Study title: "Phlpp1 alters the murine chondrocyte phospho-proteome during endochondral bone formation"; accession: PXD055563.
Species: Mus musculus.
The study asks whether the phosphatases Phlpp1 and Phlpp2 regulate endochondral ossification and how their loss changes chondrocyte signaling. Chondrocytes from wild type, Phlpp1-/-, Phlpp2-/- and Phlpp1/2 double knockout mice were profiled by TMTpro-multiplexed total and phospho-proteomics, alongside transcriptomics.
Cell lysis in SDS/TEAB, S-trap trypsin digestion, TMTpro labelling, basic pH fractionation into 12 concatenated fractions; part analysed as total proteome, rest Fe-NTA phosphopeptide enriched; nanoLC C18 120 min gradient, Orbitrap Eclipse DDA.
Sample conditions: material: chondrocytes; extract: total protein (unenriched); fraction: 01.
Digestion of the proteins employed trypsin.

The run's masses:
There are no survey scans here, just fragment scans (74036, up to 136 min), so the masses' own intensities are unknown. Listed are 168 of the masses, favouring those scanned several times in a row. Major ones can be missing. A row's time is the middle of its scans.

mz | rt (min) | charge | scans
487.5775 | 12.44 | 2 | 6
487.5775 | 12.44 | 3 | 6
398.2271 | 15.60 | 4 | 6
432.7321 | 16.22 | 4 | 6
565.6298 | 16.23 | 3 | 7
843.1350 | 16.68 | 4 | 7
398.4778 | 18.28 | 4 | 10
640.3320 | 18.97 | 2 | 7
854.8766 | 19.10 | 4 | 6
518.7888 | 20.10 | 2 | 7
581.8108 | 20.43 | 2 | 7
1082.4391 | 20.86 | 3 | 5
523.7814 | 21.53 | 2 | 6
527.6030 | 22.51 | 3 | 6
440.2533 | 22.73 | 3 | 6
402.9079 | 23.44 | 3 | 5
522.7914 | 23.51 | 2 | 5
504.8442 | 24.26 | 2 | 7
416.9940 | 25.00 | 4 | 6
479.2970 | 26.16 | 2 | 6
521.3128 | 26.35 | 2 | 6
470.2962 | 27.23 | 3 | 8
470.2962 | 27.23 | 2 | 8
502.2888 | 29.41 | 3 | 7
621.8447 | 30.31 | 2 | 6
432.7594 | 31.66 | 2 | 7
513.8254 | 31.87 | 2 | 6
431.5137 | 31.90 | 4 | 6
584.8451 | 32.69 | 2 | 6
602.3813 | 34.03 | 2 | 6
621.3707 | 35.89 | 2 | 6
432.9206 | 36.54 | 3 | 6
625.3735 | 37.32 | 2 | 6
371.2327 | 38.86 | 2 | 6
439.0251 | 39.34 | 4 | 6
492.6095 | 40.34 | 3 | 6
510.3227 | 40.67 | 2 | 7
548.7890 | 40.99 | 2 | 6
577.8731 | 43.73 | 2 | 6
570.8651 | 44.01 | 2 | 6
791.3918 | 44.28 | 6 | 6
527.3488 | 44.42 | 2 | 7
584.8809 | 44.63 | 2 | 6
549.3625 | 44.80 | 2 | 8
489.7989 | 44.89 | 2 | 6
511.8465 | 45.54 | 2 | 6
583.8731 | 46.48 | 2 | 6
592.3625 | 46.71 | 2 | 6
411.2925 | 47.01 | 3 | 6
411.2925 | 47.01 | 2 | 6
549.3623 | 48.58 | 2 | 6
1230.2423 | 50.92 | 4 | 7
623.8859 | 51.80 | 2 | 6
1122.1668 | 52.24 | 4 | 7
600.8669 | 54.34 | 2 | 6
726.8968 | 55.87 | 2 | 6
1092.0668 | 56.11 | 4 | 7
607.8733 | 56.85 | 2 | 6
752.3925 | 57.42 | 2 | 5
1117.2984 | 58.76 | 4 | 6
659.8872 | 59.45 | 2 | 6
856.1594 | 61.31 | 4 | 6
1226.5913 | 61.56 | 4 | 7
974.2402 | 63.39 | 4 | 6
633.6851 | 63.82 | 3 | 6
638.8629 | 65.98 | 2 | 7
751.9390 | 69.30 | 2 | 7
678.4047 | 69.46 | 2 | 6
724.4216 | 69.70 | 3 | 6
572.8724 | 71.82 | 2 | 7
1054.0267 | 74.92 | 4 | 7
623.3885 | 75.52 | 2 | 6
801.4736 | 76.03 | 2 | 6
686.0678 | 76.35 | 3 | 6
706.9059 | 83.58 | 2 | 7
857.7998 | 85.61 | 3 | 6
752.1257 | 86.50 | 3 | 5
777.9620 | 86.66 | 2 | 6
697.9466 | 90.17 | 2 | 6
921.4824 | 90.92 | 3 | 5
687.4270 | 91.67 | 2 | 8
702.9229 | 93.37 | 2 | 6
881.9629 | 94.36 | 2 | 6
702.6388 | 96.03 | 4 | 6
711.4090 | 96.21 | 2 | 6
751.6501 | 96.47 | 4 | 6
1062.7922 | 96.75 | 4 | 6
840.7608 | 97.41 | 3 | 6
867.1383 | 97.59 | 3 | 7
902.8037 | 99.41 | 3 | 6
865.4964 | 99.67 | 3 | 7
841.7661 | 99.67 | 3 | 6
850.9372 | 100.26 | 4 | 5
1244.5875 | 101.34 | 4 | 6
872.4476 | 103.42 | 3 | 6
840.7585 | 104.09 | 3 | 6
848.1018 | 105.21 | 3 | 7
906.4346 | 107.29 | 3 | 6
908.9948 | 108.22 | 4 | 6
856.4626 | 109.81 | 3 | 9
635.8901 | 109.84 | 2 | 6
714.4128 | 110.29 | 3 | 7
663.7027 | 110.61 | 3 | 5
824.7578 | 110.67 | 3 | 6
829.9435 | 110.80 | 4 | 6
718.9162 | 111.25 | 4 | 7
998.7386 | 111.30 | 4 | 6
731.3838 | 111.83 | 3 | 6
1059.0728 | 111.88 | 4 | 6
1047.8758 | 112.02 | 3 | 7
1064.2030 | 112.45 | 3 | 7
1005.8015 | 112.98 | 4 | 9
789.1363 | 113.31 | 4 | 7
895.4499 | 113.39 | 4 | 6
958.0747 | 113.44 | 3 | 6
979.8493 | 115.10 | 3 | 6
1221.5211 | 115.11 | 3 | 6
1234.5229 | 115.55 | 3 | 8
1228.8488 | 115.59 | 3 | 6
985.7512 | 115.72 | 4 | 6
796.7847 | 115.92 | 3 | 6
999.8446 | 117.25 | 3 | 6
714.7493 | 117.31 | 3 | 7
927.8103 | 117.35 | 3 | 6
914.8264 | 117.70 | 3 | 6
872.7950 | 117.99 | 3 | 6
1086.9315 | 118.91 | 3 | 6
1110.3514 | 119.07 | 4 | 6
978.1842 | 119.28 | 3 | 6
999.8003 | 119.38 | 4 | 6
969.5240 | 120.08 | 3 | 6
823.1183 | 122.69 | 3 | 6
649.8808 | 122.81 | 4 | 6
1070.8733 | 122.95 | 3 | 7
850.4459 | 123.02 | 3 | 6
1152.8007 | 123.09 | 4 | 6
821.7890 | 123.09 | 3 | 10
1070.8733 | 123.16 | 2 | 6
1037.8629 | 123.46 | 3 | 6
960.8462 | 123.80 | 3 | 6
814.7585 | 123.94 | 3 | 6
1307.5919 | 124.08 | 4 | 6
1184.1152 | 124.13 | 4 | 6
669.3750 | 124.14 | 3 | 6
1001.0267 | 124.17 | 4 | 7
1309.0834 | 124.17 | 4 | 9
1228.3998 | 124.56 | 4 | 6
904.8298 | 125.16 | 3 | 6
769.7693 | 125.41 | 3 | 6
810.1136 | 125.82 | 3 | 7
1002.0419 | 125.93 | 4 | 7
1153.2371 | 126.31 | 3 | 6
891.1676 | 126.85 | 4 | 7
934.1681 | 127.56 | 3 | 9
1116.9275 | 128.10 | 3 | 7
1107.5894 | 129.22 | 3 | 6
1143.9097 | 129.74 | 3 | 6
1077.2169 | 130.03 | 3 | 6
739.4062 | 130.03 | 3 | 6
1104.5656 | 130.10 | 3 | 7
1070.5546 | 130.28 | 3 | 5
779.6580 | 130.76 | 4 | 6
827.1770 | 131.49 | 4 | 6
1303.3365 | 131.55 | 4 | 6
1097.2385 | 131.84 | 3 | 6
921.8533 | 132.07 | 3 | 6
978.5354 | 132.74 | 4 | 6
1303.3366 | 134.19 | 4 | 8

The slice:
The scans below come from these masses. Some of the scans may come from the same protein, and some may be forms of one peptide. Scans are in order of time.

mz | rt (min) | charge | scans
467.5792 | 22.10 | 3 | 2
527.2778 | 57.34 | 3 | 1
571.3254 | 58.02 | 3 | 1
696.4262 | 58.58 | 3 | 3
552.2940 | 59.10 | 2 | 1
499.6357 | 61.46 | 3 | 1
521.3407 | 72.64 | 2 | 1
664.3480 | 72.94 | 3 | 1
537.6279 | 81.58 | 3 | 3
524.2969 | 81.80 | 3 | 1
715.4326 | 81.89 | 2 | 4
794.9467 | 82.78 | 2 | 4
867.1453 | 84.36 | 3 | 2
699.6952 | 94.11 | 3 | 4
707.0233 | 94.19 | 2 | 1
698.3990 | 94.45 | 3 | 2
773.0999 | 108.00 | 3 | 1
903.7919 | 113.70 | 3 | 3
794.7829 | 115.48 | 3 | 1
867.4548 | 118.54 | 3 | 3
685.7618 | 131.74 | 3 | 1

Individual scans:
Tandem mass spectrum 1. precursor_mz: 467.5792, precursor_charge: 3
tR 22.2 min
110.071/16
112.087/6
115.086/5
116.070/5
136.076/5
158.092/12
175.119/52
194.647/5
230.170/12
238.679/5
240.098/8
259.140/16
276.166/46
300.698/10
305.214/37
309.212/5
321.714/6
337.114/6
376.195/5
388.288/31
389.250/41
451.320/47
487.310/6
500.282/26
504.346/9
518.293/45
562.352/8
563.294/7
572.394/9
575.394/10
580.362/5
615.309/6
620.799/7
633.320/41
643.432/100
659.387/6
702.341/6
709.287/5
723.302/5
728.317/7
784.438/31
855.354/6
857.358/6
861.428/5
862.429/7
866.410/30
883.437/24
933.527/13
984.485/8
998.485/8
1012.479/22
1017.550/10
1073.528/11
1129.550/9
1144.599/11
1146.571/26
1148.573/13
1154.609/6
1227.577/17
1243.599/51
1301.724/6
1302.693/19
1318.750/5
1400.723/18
What each peak is: 112.087 [immonium R-NH3], 158.092 [y1-NH3], 175.119 [y1], 259.140 [y2-NH3], 276.166 [y2], 300.698 [b2-NH3^2], 305.214 [tag ion], 309.212 [b2^2], 376.195 [b3-NH3^2], 389.250 [y3], 500.282 [y4-H2O], 518.293 [y4], 615.309 [y5-H2O], 633.320 [y5], 866.410 [b4-NH3], 883.437 [b4], 984.485 [a5], 1012.479 [b5], 1400.723 [precursor]
Top hit: [TMTpro]-RRC[Trioxidation]DELTR (prob. 90%)

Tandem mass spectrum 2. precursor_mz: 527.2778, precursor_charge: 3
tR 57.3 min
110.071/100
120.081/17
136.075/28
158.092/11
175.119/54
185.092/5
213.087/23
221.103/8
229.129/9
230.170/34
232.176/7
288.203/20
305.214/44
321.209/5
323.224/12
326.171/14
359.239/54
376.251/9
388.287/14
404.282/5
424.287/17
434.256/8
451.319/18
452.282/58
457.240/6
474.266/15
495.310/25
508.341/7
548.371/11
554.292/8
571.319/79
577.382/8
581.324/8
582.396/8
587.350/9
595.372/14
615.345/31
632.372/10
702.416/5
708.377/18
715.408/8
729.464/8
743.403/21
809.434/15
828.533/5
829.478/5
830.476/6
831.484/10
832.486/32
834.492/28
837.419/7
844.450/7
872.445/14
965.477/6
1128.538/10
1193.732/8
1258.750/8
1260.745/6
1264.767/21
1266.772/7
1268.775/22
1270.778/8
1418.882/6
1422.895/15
What each peak is: 110.071 [immonium H], 120.081 [immonium F], 136.075 [immonium Y], 158.092 [y1-NH3], 175.119 [y1], 185.092 [internal-PD-CO], 213.087 [internal-PD], 229.129 [y2-NH3], 305.214 [tag ion], 326.171 [internal-PDL], 359.239 [y3], 424.287 [a1], 452.282 [b1], 457.240 [y4-NH3], 474.266 [y4], 554.292 [y5-NH3], 571.319 [y5], 587.350 [a2], 615.345 [b2], 708.377 [y6], 715.408 [a3], 743.403 [b3], 837.419 [y7], 844.450 [a4], 872.445 [b4], 965.477 [y8], 1128.538 [y9]
Top hit: [TMTpro]-FYQEHPDLAR (prob. 99%)

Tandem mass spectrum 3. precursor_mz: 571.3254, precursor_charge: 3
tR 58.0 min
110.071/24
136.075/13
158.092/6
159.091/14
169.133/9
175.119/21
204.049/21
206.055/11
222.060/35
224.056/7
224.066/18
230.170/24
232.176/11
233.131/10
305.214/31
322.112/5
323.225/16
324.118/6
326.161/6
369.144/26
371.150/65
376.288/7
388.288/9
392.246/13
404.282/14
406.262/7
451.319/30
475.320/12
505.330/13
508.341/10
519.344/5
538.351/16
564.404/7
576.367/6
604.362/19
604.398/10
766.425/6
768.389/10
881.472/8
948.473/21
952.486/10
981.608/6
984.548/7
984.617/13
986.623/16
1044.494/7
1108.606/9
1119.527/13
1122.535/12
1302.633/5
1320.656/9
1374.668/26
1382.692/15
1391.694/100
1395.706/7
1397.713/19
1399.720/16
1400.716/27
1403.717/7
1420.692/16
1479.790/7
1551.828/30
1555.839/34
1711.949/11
What each peak is: 159.091 [immonium W], 305.214 [tag ion], 376.288 [a1], 404.282 [b1], 451.319 [y1], 475.320 [b2], 508.341 [y2], 576.367 [a3], 604.362 [b3], 766.425 [y4], 1108.606 [y6]
Top hit: [TMTpro]-VAEWREEGK[TMTpro] (prob. 90%)

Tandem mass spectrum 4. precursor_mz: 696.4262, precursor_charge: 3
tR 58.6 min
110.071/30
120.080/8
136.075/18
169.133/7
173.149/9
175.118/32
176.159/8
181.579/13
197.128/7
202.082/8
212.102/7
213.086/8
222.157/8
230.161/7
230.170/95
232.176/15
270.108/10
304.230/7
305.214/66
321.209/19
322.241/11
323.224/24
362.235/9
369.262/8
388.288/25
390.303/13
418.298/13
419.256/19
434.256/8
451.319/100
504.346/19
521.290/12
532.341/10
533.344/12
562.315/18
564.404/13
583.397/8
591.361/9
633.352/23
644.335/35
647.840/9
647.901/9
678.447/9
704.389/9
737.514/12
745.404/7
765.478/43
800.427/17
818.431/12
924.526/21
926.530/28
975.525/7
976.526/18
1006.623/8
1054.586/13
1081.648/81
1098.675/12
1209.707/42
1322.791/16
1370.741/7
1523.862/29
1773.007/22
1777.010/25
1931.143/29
What each peak is: 305.214 [tag ion], 369.262 [b1^2], 451.319 [y1], 564.404 [y2], 678.447 [y3], 737.514 [b1], 765.478 [y4], 1006.623 [y6], 1081.648 [b4], 1209.707 [b5], 1322.791 [b6], 1523.862 [b8]
Top hit: [TMTpro]-K[TMTpro]TQDQISNIK[TMTpro] (prob. 99%)

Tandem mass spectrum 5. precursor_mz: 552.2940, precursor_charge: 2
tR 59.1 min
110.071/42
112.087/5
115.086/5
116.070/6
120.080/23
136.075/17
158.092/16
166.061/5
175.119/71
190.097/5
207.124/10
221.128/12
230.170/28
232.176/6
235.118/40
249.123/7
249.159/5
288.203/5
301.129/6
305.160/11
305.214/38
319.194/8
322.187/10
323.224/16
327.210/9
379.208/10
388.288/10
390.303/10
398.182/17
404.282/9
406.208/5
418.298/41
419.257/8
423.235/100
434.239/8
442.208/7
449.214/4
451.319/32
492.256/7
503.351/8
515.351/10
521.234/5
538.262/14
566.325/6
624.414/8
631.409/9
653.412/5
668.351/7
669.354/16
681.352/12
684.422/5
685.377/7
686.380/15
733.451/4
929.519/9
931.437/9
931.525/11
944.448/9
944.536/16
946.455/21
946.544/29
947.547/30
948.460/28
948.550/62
What each peak is: 112.087 [immonium R-NH3], 120.080 [immonium F], 158.092 [y1-NH3], 175.119 [y1], 305.160 [y2-NH3], 305.214 [tag ion], 322.187 [y2], 406.208 [y3-NH3], 419.257 [b2], 423.235 [y3], 521.234 [y4-NH3], 538.262 [y4], 566.325 [b3], 681.352 [b4]
Top hit: [TMTpro]-GGFN[Deamidated]TFR (prob. 99%)

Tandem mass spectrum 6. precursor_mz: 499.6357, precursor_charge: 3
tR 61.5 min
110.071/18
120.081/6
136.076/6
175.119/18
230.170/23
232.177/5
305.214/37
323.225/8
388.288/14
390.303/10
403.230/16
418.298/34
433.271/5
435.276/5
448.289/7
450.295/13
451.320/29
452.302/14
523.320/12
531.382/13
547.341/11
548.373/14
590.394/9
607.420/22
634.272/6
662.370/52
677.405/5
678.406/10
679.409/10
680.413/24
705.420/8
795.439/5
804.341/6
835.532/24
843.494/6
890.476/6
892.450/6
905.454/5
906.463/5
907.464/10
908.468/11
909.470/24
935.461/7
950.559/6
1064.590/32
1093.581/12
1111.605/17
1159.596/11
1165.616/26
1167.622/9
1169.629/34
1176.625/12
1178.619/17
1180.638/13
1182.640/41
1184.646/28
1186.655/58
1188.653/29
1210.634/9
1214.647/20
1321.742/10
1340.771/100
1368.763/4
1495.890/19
What each peak is: 305.214 [tag ion], 390.303 [a1], 418.298 [b1], 451.320 [y1], 547.341 [b2], 590.394 [y2-NH3], 607.420 [y2], 662.370 [b3], 705.420 [y3-NH3], 835.532 [y4], 890.476 [b5], 950.559 [y5]
Top hit: [TMTpro]-LEDIDRK[TMTpro] (prob. 98%)

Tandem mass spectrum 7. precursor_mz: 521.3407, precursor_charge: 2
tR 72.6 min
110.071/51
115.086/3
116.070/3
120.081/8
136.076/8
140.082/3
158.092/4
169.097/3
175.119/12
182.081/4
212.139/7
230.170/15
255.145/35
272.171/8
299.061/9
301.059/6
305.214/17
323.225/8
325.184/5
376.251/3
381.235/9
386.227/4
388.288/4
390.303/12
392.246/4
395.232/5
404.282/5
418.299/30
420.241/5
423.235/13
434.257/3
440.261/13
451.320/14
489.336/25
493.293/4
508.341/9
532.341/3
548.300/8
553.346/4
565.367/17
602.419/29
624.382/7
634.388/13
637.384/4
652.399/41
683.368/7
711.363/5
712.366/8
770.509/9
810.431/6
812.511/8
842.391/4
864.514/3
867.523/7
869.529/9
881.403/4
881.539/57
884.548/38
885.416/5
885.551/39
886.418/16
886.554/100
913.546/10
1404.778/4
What each peak is: 158.092 [y1-NH3], 175.119 [y1], 255.145 [y2-NH3], 272.171 [y2], 305.214 [tag ion], 390.303 [a1], 418.299 [b1], 423.235 [y4-NH3], 440.261 [y4], 489.336 [b2], 553.346 [y5], 602.419 [b3], 624.382 [y6], 770.509 [b5]
Top hit: [TMTpro]-IALPAPR (prob. 99%)

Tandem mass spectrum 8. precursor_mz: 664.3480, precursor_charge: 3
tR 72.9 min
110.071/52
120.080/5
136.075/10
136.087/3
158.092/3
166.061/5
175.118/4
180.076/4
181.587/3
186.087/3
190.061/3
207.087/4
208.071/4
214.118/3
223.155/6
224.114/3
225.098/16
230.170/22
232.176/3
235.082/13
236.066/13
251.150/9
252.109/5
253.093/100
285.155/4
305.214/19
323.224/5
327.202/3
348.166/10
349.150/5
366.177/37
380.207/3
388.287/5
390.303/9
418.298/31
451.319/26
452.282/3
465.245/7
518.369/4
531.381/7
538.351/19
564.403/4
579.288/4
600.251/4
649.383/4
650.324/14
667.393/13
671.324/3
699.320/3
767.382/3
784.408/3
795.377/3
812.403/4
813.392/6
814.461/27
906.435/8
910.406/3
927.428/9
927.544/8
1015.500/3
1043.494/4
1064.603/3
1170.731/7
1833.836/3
What each peak is: 110.071 [immonium H], 120.080 [immonium F], 136.075 [immonium Y], 158.092 [internal-NA-CO], 186.087 [internal-NA], 214.118 [internal-VN], 223.155 [internal-HL-CO], 224.114 [internal-NH-CO], 225.098 [a2], 235.082 [b2-H2O], 251.150 [internal-HL], 252.109 [internal-NH], 253.093 [b2], 285.155 [internal-VNA], 305.214 [tag ion], 327.202 [internal-LVN], 348.166 [b3-H2O], 349.150 [internal-NAY], 366.177 [b3], 451.319 [y1], 465.245 [b4], 538.351 [y2], 579.288 [b5], 649.383 [y3-H2O], 650.324 [b6], 667.393 [y3], 795.377 [b7-H2O], 813.392 [b7], 814.461 [y4], 910.406 [b8-NH3], 927.428 [b8], 927.544 [y5], 1064.603 [y6]
Top hit: DHLVNAYNHLFESK[TMTpro] (prob. 99%)

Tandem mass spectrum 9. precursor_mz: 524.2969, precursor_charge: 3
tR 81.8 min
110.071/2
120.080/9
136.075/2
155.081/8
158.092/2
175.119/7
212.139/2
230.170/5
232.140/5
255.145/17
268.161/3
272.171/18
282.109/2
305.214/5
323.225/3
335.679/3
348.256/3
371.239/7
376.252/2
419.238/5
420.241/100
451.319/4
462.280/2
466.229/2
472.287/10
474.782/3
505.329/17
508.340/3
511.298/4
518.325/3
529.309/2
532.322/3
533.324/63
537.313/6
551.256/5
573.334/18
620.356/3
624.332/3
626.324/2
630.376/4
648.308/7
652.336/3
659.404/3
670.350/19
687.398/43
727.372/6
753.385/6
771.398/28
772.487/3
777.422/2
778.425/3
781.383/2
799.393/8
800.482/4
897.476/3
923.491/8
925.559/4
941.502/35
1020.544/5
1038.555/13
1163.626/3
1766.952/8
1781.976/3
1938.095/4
What each peak is: 155.081 [internal-PG], 158.092 [y1-NH3], 175.119 [y1], 255.145 [y2-NH3], 272.171 [y2], 305.214 [tag ion], 335.679 [y6^2], 371.239 [y3], 420.241 [b1], 466.229 [internal-PGLTD[Dehydrated]], 472.287 [y4], 505.329 [a2], 533.324 [b2], 573.334 [y5], 630.376 [b3], 652.336 [y6-H2O], 659.404 [a4], 670.350 [y6], 687.398 [b4], 753.385 [y7-H2O], 771.398 [y7], 772.487 [a5], 800.482 [b5], 923.491 [y9-H2O], 941.502 [y9], 1020.544 [y10-H2O], 1038.555 [y10]
Top hit: [TMTpro]-DIPGLTD[Dehydrated]TTVPR (prob. 80%); alternatively [TMTpro]-DIPGLTDT[Dehydrated]TVPR (prob. 10%)
Same sequence; the site is what is uncertain.

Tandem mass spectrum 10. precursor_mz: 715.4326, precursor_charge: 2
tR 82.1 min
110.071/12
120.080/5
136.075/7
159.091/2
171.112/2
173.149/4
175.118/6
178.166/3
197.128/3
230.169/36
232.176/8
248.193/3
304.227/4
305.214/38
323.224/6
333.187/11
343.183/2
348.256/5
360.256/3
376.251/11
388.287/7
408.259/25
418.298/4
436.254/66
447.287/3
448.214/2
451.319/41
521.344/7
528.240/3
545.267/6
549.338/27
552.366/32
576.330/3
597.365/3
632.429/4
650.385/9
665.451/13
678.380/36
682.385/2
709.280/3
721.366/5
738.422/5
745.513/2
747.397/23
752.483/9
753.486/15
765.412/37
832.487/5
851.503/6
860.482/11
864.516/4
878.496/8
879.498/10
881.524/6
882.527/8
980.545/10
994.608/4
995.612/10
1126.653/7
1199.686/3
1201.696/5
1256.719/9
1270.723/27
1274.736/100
What each peak is: 305.214 [tag ion], 408.259 [a1], 436.254 [b1], 451.319 [y1], 521.344 [a2], 549.338 [b2], 552.366 [y2], 650.385 [a3], 665.451 [y3], 678.380 [b3], 747.397 [b4-H2O], 752.483 [y4], 765.412 [b4], 860.482 [b5-H2O], 878.496 [b5], 881.524 [y5], 994.608 [y6]
Top hit: [TMTpro]-MIESLTK[TMTpro] (prob. 99%)

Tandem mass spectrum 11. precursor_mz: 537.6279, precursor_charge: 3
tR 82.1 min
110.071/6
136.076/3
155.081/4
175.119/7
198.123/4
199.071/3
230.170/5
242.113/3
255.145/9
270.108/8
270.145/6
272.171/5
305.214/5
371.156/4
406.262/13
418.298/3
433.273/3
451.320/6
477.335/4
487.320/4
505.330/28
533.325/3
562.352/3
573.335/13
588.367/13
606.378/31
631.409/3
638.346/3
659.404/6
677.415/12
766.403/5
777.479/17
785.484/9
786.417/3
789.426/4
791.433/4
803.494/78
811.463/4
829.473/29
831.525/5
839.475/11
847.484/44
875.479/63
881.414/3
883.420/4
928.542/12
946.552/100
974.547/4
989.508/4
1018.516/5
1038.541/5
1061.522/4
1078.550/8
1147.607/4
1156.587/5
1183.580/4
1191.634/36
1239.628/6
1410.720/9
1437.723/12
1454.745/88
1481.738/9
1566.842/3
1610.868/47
What each peak is: 175.119 [y1], 255.145 [y2-NH3], 272.171 [y2], 305.214 [tag ion], 505.330 [a2], 533.325 [b2], 573.335 [y5], 1038.541 [b7], 1061.522 [y10-NH3], 1078.550 [y10], 1191.634 [y11], 1610.868 [precursor]
Top hit: [TMTpro]-DIPGLTDTTVPR with a sodium ion in place of a proton (+21.982 Da) (unlocalised) (prob. 35%); alternatively none of these (prob. 65%)

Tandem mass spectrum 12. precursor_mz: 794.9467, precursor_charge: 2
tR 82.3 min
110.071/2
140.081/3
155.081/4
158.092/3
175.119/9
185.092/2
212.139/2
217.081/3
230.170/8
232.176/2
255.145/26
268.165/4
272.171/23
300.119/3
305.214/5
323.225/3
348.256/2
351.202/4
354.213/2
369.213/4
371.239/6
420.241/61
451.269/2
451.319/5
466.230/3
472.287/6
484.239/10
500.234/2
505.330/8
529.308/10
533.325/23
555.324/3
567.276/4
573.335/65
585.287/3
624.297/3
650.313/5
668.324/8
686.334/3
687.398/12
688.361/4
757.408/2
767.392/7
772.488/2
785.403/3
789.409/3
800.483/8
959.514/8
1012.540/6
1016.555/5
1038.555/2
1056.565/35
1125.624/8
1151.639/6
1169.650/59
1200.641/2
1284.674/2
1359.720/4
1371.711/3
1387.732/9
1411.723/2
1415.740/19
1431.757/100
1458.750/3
What each peak is: 155.081 [internal-PG], 158.092 [y1-NH3], 175.119 [y1], 217.081 [internal-TD], 255.145 [y2-NH3], 268.165 [internal-IPG], 272.171 [y2], 305.214 [tag ion], 354.213 [y3-NH3], 369.213 [internal-PGLT], 371.239 [y3], 420.241 [b1], 472.287 [y4], 484.239 [internal-PGLTD], 505.330 [a2], 533.325 [b2], 555.324 [y5-H2O], 573.335 [y5], 585.287 [internal-PGLTDT], 687.398 [b4], 688.361 [y6], 772.488 [a5], 789.409 [y7], 800.483 [b5], 959.514 [y9], 1016.555 [b7], 1038.555 [y10-H2O], 1056.565 [y10], 1151.639 [y11-H2O], 1169.650 [y11], 1200.641 [b9-H2O]
Top hit: [TMTpro]-DIPGLTDTTVPR (prob. 99%)

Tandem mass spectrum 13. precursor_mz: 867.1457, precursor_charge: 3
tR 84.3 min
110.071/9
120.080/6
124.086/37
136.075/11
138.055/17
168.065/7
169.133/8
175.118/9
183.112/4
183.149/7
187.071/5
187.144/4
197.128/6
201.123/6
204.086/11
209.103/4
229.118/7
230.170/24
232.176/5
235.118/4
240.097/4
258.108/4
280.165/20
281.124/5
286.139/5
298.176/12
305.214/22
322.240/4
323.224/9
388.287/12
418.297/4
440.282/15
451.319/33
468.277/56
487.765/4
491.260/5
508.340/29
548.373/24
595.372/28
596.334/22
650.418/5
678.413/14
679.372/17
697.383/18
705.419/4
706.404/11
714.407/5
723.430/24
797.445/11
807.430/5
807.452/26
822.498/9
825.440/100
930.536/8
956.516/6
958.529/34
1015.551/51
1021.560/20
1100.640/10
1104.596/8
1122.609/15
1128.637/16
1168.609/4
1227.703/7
What each peak is: 136.075 [immonium Y], 169.133 [internal-PV-CO], 183.112 [internal-VT-H2O], 187.071 [internal-GE], 197.128 [internal-PV], 201.123 [internal-VT], 229.118 [internal-EV], 240.097 [internal-EQ-H2O], 258.108 [internal-EQ], 280.165 [internal-PVT-H2O], 286.139 [internal-GEV], 298.176 [internal-PVT], 305.214 [tag ion], 440.282 [a1], 451.319 [y1], 468.277 [b1], 508.340 [y2], 595.372 [y3], 596.334 [b2], 679.372 [b3-H2O], 697.383 [b3], 705.419 [y4-H2O], 706.404 [y4-NH3], 723.430 [y4], 797.445 [a4], 807.430 [b4-H2O], 822.498 [y5], 825.440 [b4], 1021.560 [b6], 1104.596 [b7-H2O], 1122.609 [b7]
Top hit: [TMTpro]-YQTQPVTLGEVEQVQSGK[TMTpro] (prob. 99%)

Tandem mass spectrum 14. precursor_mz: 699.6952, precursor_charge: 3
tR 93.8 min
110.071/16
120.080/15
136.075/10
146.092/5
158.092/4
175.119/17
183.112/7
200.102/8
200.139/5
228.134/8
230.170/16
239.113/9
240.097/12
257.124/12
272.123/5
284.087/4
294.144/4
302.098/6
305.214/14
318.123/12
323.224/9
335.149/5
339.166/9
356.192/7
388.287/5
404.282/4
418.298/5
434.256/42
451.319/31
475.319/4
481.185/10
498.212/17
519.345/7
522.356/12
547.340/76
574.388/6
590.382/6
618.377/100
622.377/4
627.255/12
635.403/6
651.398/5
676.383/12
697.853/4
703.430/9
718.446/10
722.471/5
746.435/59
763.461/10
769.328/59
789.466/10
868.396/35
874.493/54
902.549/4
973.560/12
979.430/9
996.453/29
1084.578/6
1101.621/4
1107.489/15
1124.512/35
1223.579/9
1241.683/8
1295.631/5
What each peak is: 136.075 [immonium Y], 158.092 [y1-NH3], 175.119 [y1], 200.102 [internal-AQ], 200.139 [internal-QV-CO], 228.134 [internal-QV], 257.124 [internal-QQ], 272.123 [internal-AAE], 305.214 [tag ion], 318.123 [y2-NH3], 335.149 [y2], 356.192 [internal-QQV], 434.256 [b1], 481.185 [y3-NH3], 498.212 [y3], 519.345 [a2], 547.340 [b2], 590.382 [a3], 618.377 [b3], 627.255 [y4], 746.435 [b4], 769.328 [y6], 868.396 [y7], 874.493 [b5], 973.560 [b6], 979.430 [y8-NH3], 996.453 [y8], 1101.621 [b7], 1107.489 [y9-NH3], 1124.512 [y9], 1223.579 [y10]
Top hit: [TMTpro]-ELAQQVQQVAAEYC[Carbamidomethyl]R (prob. 99%)

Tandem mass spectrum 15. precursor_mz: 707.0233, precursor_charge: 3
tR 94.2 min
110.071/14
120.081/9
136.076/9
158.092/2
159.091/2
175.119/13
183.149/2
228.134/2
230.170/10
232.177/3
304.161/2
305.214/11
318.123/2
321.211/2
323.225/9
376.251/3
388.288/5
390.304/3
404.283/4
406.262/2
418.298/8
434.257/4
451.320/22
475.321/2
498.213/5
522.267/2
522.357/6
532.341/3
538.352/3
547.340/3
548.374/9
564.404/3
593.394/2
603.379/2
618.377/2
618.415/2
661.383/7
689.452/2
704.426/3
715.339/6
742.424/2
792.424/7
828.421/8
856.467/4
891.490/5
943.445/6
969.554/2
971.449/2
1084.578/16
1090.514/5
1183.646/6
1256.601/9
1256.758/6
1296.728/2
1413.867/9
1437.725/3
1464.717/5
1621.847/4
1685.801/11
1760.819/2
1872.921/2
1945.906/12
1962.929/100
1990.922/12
What each peak is: 136.076 [immonium Y], 158.092 [y1-NH3], 175.119 [y1], 305.214 [tag ion], 318.123 [y2-NH3], 406.262 [a1], 434.257 [b1], 498.213 [y3], 547.340 [b2], 618.377 [b3], 1621.847 [b12], 1685.801 [y14]
Top hit: [TMTpro]-ELAQQVQQVAAEYC[Carbamidomethyl]R plus a sodium ion in place of a proton (+21.982 Da), site not determined (prob. 35%); alternatively none of these (prob. 65%)

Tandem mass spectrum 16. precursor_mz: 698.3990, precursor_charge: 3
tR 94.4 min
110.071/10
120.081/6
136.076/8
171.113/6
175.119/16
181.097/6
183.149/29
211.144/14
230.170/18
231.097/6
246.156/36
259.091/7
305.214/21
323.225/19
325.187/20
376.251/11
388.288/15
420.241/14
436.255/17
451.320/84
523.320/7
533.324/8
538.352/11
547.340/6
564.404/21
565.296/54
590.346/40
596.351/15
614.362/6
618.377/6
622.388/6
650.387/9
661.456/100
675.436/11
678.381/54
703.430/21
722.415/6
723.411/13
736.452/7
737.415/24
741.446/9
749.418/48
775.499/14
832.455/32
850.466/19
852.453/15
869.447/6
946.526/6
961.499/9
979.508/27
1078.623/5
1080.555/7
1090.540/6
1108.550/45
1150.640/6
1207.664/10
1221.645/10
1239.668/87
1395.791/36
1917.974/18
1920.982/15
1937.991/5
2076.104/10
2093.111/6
What each peak is: 183.149 [internal-PL-CO], 211.144 [internal-PL], 231.097 [internal-TE], 259.091 [internal-EE], 305.214 [tag ion], 325.187 [internal-PLN], 436.255 [b1], 451.320 [y1], 564.404 [y2], 565.296 [b2], 650.387 [a3], 661.456 [y3], 678.381 [b3], 749.418 [b4], 775.499 [y4], 832.455 [b5-H2O], 850.466 [b5], 961.499 [b6-H2O], 979.508 [b6], 1080.555 [a7], 1090.540 [b7-H2O], 1108.550 [b7]
Top hit: [TMTpro]-MEIATEEPLNPIK[TMTpro] (prob. 99%)

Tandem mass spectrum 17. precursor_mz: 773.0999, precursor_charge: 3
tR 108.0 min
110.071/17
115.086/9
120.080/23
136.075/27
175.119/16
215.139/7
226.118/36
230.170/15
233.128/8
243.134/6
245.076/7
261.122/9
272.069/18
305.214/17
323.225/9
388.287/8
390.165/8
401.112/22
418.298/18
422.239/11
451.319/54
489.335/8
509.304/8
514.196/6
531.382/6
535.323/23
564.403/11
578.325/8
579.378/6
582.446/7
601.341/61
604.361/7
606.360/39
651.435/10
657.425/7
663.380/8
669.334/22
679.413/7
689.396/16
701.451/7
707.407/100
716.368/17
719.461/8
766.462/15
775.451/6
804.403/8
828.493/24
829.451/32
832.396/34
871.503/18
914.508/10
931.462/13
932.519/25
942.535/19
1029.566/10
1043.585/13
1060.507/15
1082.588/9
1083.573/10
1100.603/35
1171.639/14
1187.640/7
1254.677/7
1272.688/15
What each peak is: 175.119 [y1], 215.139 [internal-IT], 226.118 [internal-PQ], 305.214 [tag ion], 535.323 [b2], 601.341 [y6], 606.360 [b3], 679.413 [a4], 689.396 [b4-H2O], 707.407 [b4], 716.368 [y7], 829.451 [y8], 914.508 [b6-H2O], 932.519 [b6], 942.535 [y9], 1043.585 [y10], 1082.588 [y11-H2O], 1083.573 [y11-NH3], 1100.603 [y11], 1171.639 [y12], 1254.677 [y13-H2O], 1272.688 [y13]
Top hit: [TMTpro]-MVATPQITAGTILDGVNVGR (prob. 99%)

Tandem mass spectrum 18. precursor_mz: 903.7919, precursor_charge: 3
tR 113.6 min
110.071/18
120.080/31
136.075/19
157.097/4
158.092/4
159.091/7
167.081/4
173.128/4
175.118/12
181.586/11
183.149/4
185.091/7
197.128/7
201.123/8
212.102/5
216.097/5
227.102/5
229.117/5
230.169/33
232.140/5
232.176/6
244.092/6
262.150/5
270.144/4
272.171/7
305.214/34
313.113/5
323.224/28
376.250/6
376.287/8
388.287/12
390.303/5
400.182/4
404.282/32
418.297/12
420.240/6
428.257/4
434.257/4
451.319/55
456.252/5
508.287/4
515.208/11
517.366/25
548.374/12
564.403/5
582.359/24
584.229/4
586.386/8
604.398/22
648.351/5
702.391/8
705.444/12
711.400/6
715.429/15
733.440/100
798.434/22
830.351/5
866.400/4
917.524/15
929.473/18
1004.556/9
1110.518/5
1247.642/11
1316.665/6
What each peak is: 120.080 [immonium F], 157.097 [internal-PS-CO], 167.081 [internal-PS-H2O], 173.128 [internal-LS-CO], 185.091 [internal-PS], 201.123 [internal-LS], 216.097 [internal-SQ], 227.102 [internal-EP], 229.117 [internal-LD], 244.092 [internal-QD], 305.214 [tag ion], 376.287 [a1], 400.182 [internal-PSSQ], 404.282 [b1], 451.319 [y1], 515.208 [internal-PSSQD], 517.366 [b2], 582.359 [y2], 586.386 [b3-H2O], 604.398 [b3], 705.444 [a4], 711.400 [y3], 715.429 [b4-H2O], 733.440 [b4], 798.434 [y4], 917.524 [b6], 929.473 [y5], 1004.556 [b7], 1247.642 [b9], 1316.665 [b10-H2O]
Top hit: [TMTpro]-VLSEPSSQDSLDAFMSEMK[TMTpro] (prob. 99%)

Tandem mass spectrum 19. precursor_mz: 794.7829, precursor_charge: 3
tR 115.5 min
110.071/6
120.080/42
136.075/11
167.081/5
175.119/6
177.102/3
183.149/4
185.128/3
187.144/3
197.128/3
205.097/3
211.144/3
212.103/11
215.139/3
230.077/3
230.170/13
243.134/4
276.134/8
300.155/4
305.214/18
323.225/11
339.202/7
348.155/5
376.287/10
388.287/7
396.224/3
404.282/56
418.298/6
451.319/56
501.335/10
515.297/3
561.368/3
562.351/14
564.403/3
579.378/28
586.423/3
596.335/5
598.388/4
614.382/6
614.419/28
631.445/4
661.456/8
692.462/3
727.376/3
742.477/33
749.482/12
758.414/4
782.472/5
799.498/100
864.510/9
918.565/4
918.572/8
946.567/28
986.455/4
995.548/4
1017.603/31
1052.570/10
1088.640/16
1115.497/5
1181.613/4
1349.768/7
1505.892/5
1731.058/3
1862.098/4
What each peak is: 120.080 [immonium F], 177.102 [internal-GF-CO], 183.149 [internal-PL-CO], 185.128 [internal-AL], 205.097 [internal-GF], 211.144 [internal-PL], 215.139 [internal-LE-CO], 243.134 [internal-LE], 276.134 [internal-GFA], 300.155 [internal-LEG], 305.214 [tag ion], 339.202 [internal-PLQ], 376.287 [a1], 396.224 [internal-PLQG], 404.282 [b1], 451.319 [y1], 501.335 [b2], 561.368 [y2-H2O], 562.351 [y2-NH3], 579.378 [y2], 586.423 [a3], 614.419 [b3], 692.462 [y3], 742.477 [b4], 749.482 [y4], 782.472 [b5-NH3], 799.498 [b5], 864.510 [y5], 918.572 [a6], 946.567 [b6], 995.548 [y6], 1017.603 [b7], 1052.570 [y7], 1088.640 [b8], 1181.613 [y8]
Top hit: [TMTpro]-VPLQGFAALEGMN[Deamidated]GIQK[TMTpro] (prob. 99%)

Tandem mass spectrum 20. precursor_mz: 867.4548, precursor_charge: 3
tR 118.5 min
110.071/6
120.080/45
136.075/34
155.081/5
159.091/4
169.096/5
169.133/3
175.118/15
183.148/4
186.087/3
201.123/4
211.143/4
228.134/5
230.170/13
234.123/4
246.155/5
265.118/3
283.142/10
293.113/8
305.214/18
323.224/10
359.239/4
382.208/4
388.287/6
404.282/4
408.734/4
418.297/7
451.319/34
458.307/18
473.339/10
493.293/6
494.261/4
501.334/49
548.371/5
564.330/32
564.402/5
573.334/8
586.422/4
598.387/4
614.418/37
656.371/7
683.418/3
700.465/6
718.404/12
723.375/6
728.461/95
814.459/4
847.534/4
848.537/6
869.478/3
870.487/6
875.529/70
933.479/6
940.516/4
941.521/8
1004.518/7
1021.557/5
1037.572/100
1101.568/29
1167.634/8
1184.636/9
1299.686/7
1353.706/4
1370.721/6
What each peak is: 120.080 [immonium F], 136.075 [immonium Y], 169.096 [internal-PA], 175.118 [y1], 186.087 [internal-AN], 228.134 [internal-LN], 246.155 [y2], 265.118 [internal-YE-CO], 283.142 [internal-PAN], 293.113 [internal-YE], 305.214 [tag ion], 359.239 [y3], 382.208 [internal-PANV], 458.307 [y4], 473.339 [a2], 501.334 [b2], 573.334 [y5], 586.422 [a3], 614.418 [b3], 656.371 [y6-CH4SO], 700.465 [a4], 728.461 [b4], 847.534 [a5], 869.478 [y8-CH4SO], 875.529 [b5], 933.479 [y8], 940.516 [y9-CH4SO], 1004.518 [y9], 1021.557 [b6-NH3], 1037.572 [y10-CH4SO], 1101.568 [y10], 1167.634 [b7], 1184.636 [y11-CH4SO]
Top hit: [TMTpro]-PVLNFYEANFPANVM[Oxidation]DVIAR (prob. 99%)

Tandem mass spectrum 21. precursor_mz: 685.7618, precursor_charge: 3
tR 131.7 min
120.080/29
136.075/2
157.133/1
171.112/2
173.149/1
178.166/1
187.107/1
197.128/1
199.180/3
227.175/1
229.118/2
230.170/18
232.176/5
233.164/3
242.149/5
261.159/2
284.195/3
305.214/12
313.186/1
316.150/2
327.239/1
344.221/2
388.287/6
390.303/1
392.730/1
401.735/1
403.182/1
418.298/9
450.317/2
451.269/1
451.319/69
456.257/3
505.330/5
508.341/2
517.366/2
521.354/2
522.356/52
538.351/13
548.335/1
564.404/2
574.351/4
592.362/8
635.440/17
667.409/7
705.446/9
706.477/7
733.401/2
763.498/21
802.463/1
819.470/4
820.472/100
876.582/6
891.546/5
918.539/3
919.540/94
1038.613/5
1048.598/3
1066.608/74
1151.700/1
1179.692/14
What each peak is: 120.080 [immonium F], 171.112 [internal-IG], 199.180 [internal-II-CO], 227.175 [internal-II], 229.118 [internal-LD], 233.164 [internal-FI-CO], 242.149 [internal-IGA], 261.159 [internal-FI], 284.195 [internal-IIG], 305.214 [tag ion], 313.186 [internal-GAIA], 316.150 [internal-SLD], 390.303 [a1], 403.182 [internal-SSLD], 418.298 [b1], 451.319 [y1], 505.330 [b2], 522.356 [y2], 574.351 [b3-H2O], 592.362 [b3], 635.440 [y3], 667.409 [y10-NH3^2], 705.446 [b4], 706.477 [y4], 763.498 [y5], 802.463 [b5-H2O], 820.472 [b5], 876.582 [y6], 891.546 [a6], 919.540 [b6], 1038.613 [a7], 1048.598 [b7-H2O], 1066.608 [b7], 1151.700 [a8], 1179.692 [b8]
Top hit: [TMTpro]-LSSLDVFIIGAIAK[TMTpro] (prob. 99%)

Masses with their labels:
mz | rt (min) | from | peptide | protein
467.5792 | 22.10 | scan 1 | [TMTpro]-RRC[Trioxidation]DELTR | Ddx5
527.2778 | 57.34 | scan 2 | [TMTpro]-FYQEHPDLAR | Ddx5
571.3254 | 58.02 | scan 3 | [TMTpro]-VAEWREEGK[TMTpro] | Ruvbl2
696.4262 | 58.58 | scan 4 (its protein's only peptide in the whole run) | [TMTpro]-K[TMTpro]TQDQISNIK[TMTpro] | Lasp1 (rests on one peptide)
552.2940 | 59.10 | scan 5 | [TMTpro]-GGFN[Deamidated]TFR | Ddx5
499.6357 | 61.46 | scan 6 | [TMTpro]-LEDIDRK[TMTpro] | Stam
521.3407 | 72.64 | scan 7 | [TMTpro]-IALPAPR | Huwe1
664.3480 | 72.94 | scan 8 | DHLVNAYNHLFESK[TMTpro] | Fkbp3
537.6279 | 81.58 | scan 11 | [TMTpro]-DIPGLTDTTVPR with a sodium ion in place of a proton (+21.982 Da); the site is not settled (only a guess) | Rps6, if the peptide is right
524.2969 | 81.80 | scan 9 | [TMTpro]-DIPGLTD[Dehydrated]TTVPR (site uncertain) | Rps6
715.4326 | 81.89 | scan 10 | [TMTpro]-MIESLTK[TMTpro] | Ruvbl2
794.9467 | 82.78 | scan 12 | [TMTpro]-DIPGLTDTTVPR | Rps6
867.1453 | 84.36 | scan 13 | [TMTpro]-YQTQPVTLGEVEQVQSGK[TMTpro] | Svil
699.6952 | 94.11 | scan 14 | [TMTpro]-ELAQQVQQVAAEYC[Carbamidomethyl]R | Ddx5
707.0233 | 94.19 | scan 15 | [TMTpro]-ELAQQVQQVAAEYC[Carbamidomethyl]R + a sodium ion in place of a proton (+21.982 Da) (site open) (only a guess) | Ddx5, if the peptide is right
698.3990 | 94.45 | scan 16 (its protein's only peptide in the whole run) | [TMTpro]-MEIATEEPLNPIK[TMTpro] | Ppa2 (rests on one peptide)
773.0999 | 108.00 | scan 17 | [TMTpro]-MVATPQITAGTILDGVNVGR | Svil
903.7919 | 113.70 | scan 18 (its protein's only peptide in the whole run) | [TMTpro]-VLSEPSSQDSLDAFMSEMK[TMTpro] | Slc4a1ap (rests on one peptide)
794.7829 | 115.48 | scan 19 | [TMTpro]-VPLQGFAALEGMN[Deamidated]GIQK[TMTpro] | Huwe1
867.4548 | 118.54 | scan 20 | [TMTpro]-PVLNFYEANFPANVM[Oxidation]DVIAR | Ddx5
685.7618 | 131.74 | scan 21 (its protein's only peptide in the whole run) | [TMTpro]-LSSLDVFIIGAIAK[TMTpro] | Slc25a17 (rests on one peptide)

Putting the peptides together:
- Scans 1, 2, 5, 14 and 20: 5 peptides of Probable ATP-dependent RNA helicase DDX5 (Ddx5, Q61656). These scans cover residues 58-67, 92-111, 178-192, 352-359 and 503-509 of its 614 residues. Scan 15 may belong here too.
- Scans 3 and 10: 2 peptides of RuvB-like 2 (Ruvbl2, Q9WTM5). These scans cover residues 178-184 and 280-288 of its 463 residues.
- Scans 7 and 19: 2 peptides of E3 ubiquitin-protein ligase HUWE1 (Huwe1, Q7TMY8). These scans cover residues 1895-1901 and 4309-4325 of its 4377 residues.
- Scans 13 and 17: 2 peptides of Supervillin (Svil, Q8K4L3). These scans cover residues 809-826 and 1671-1690 of its 2170 residues.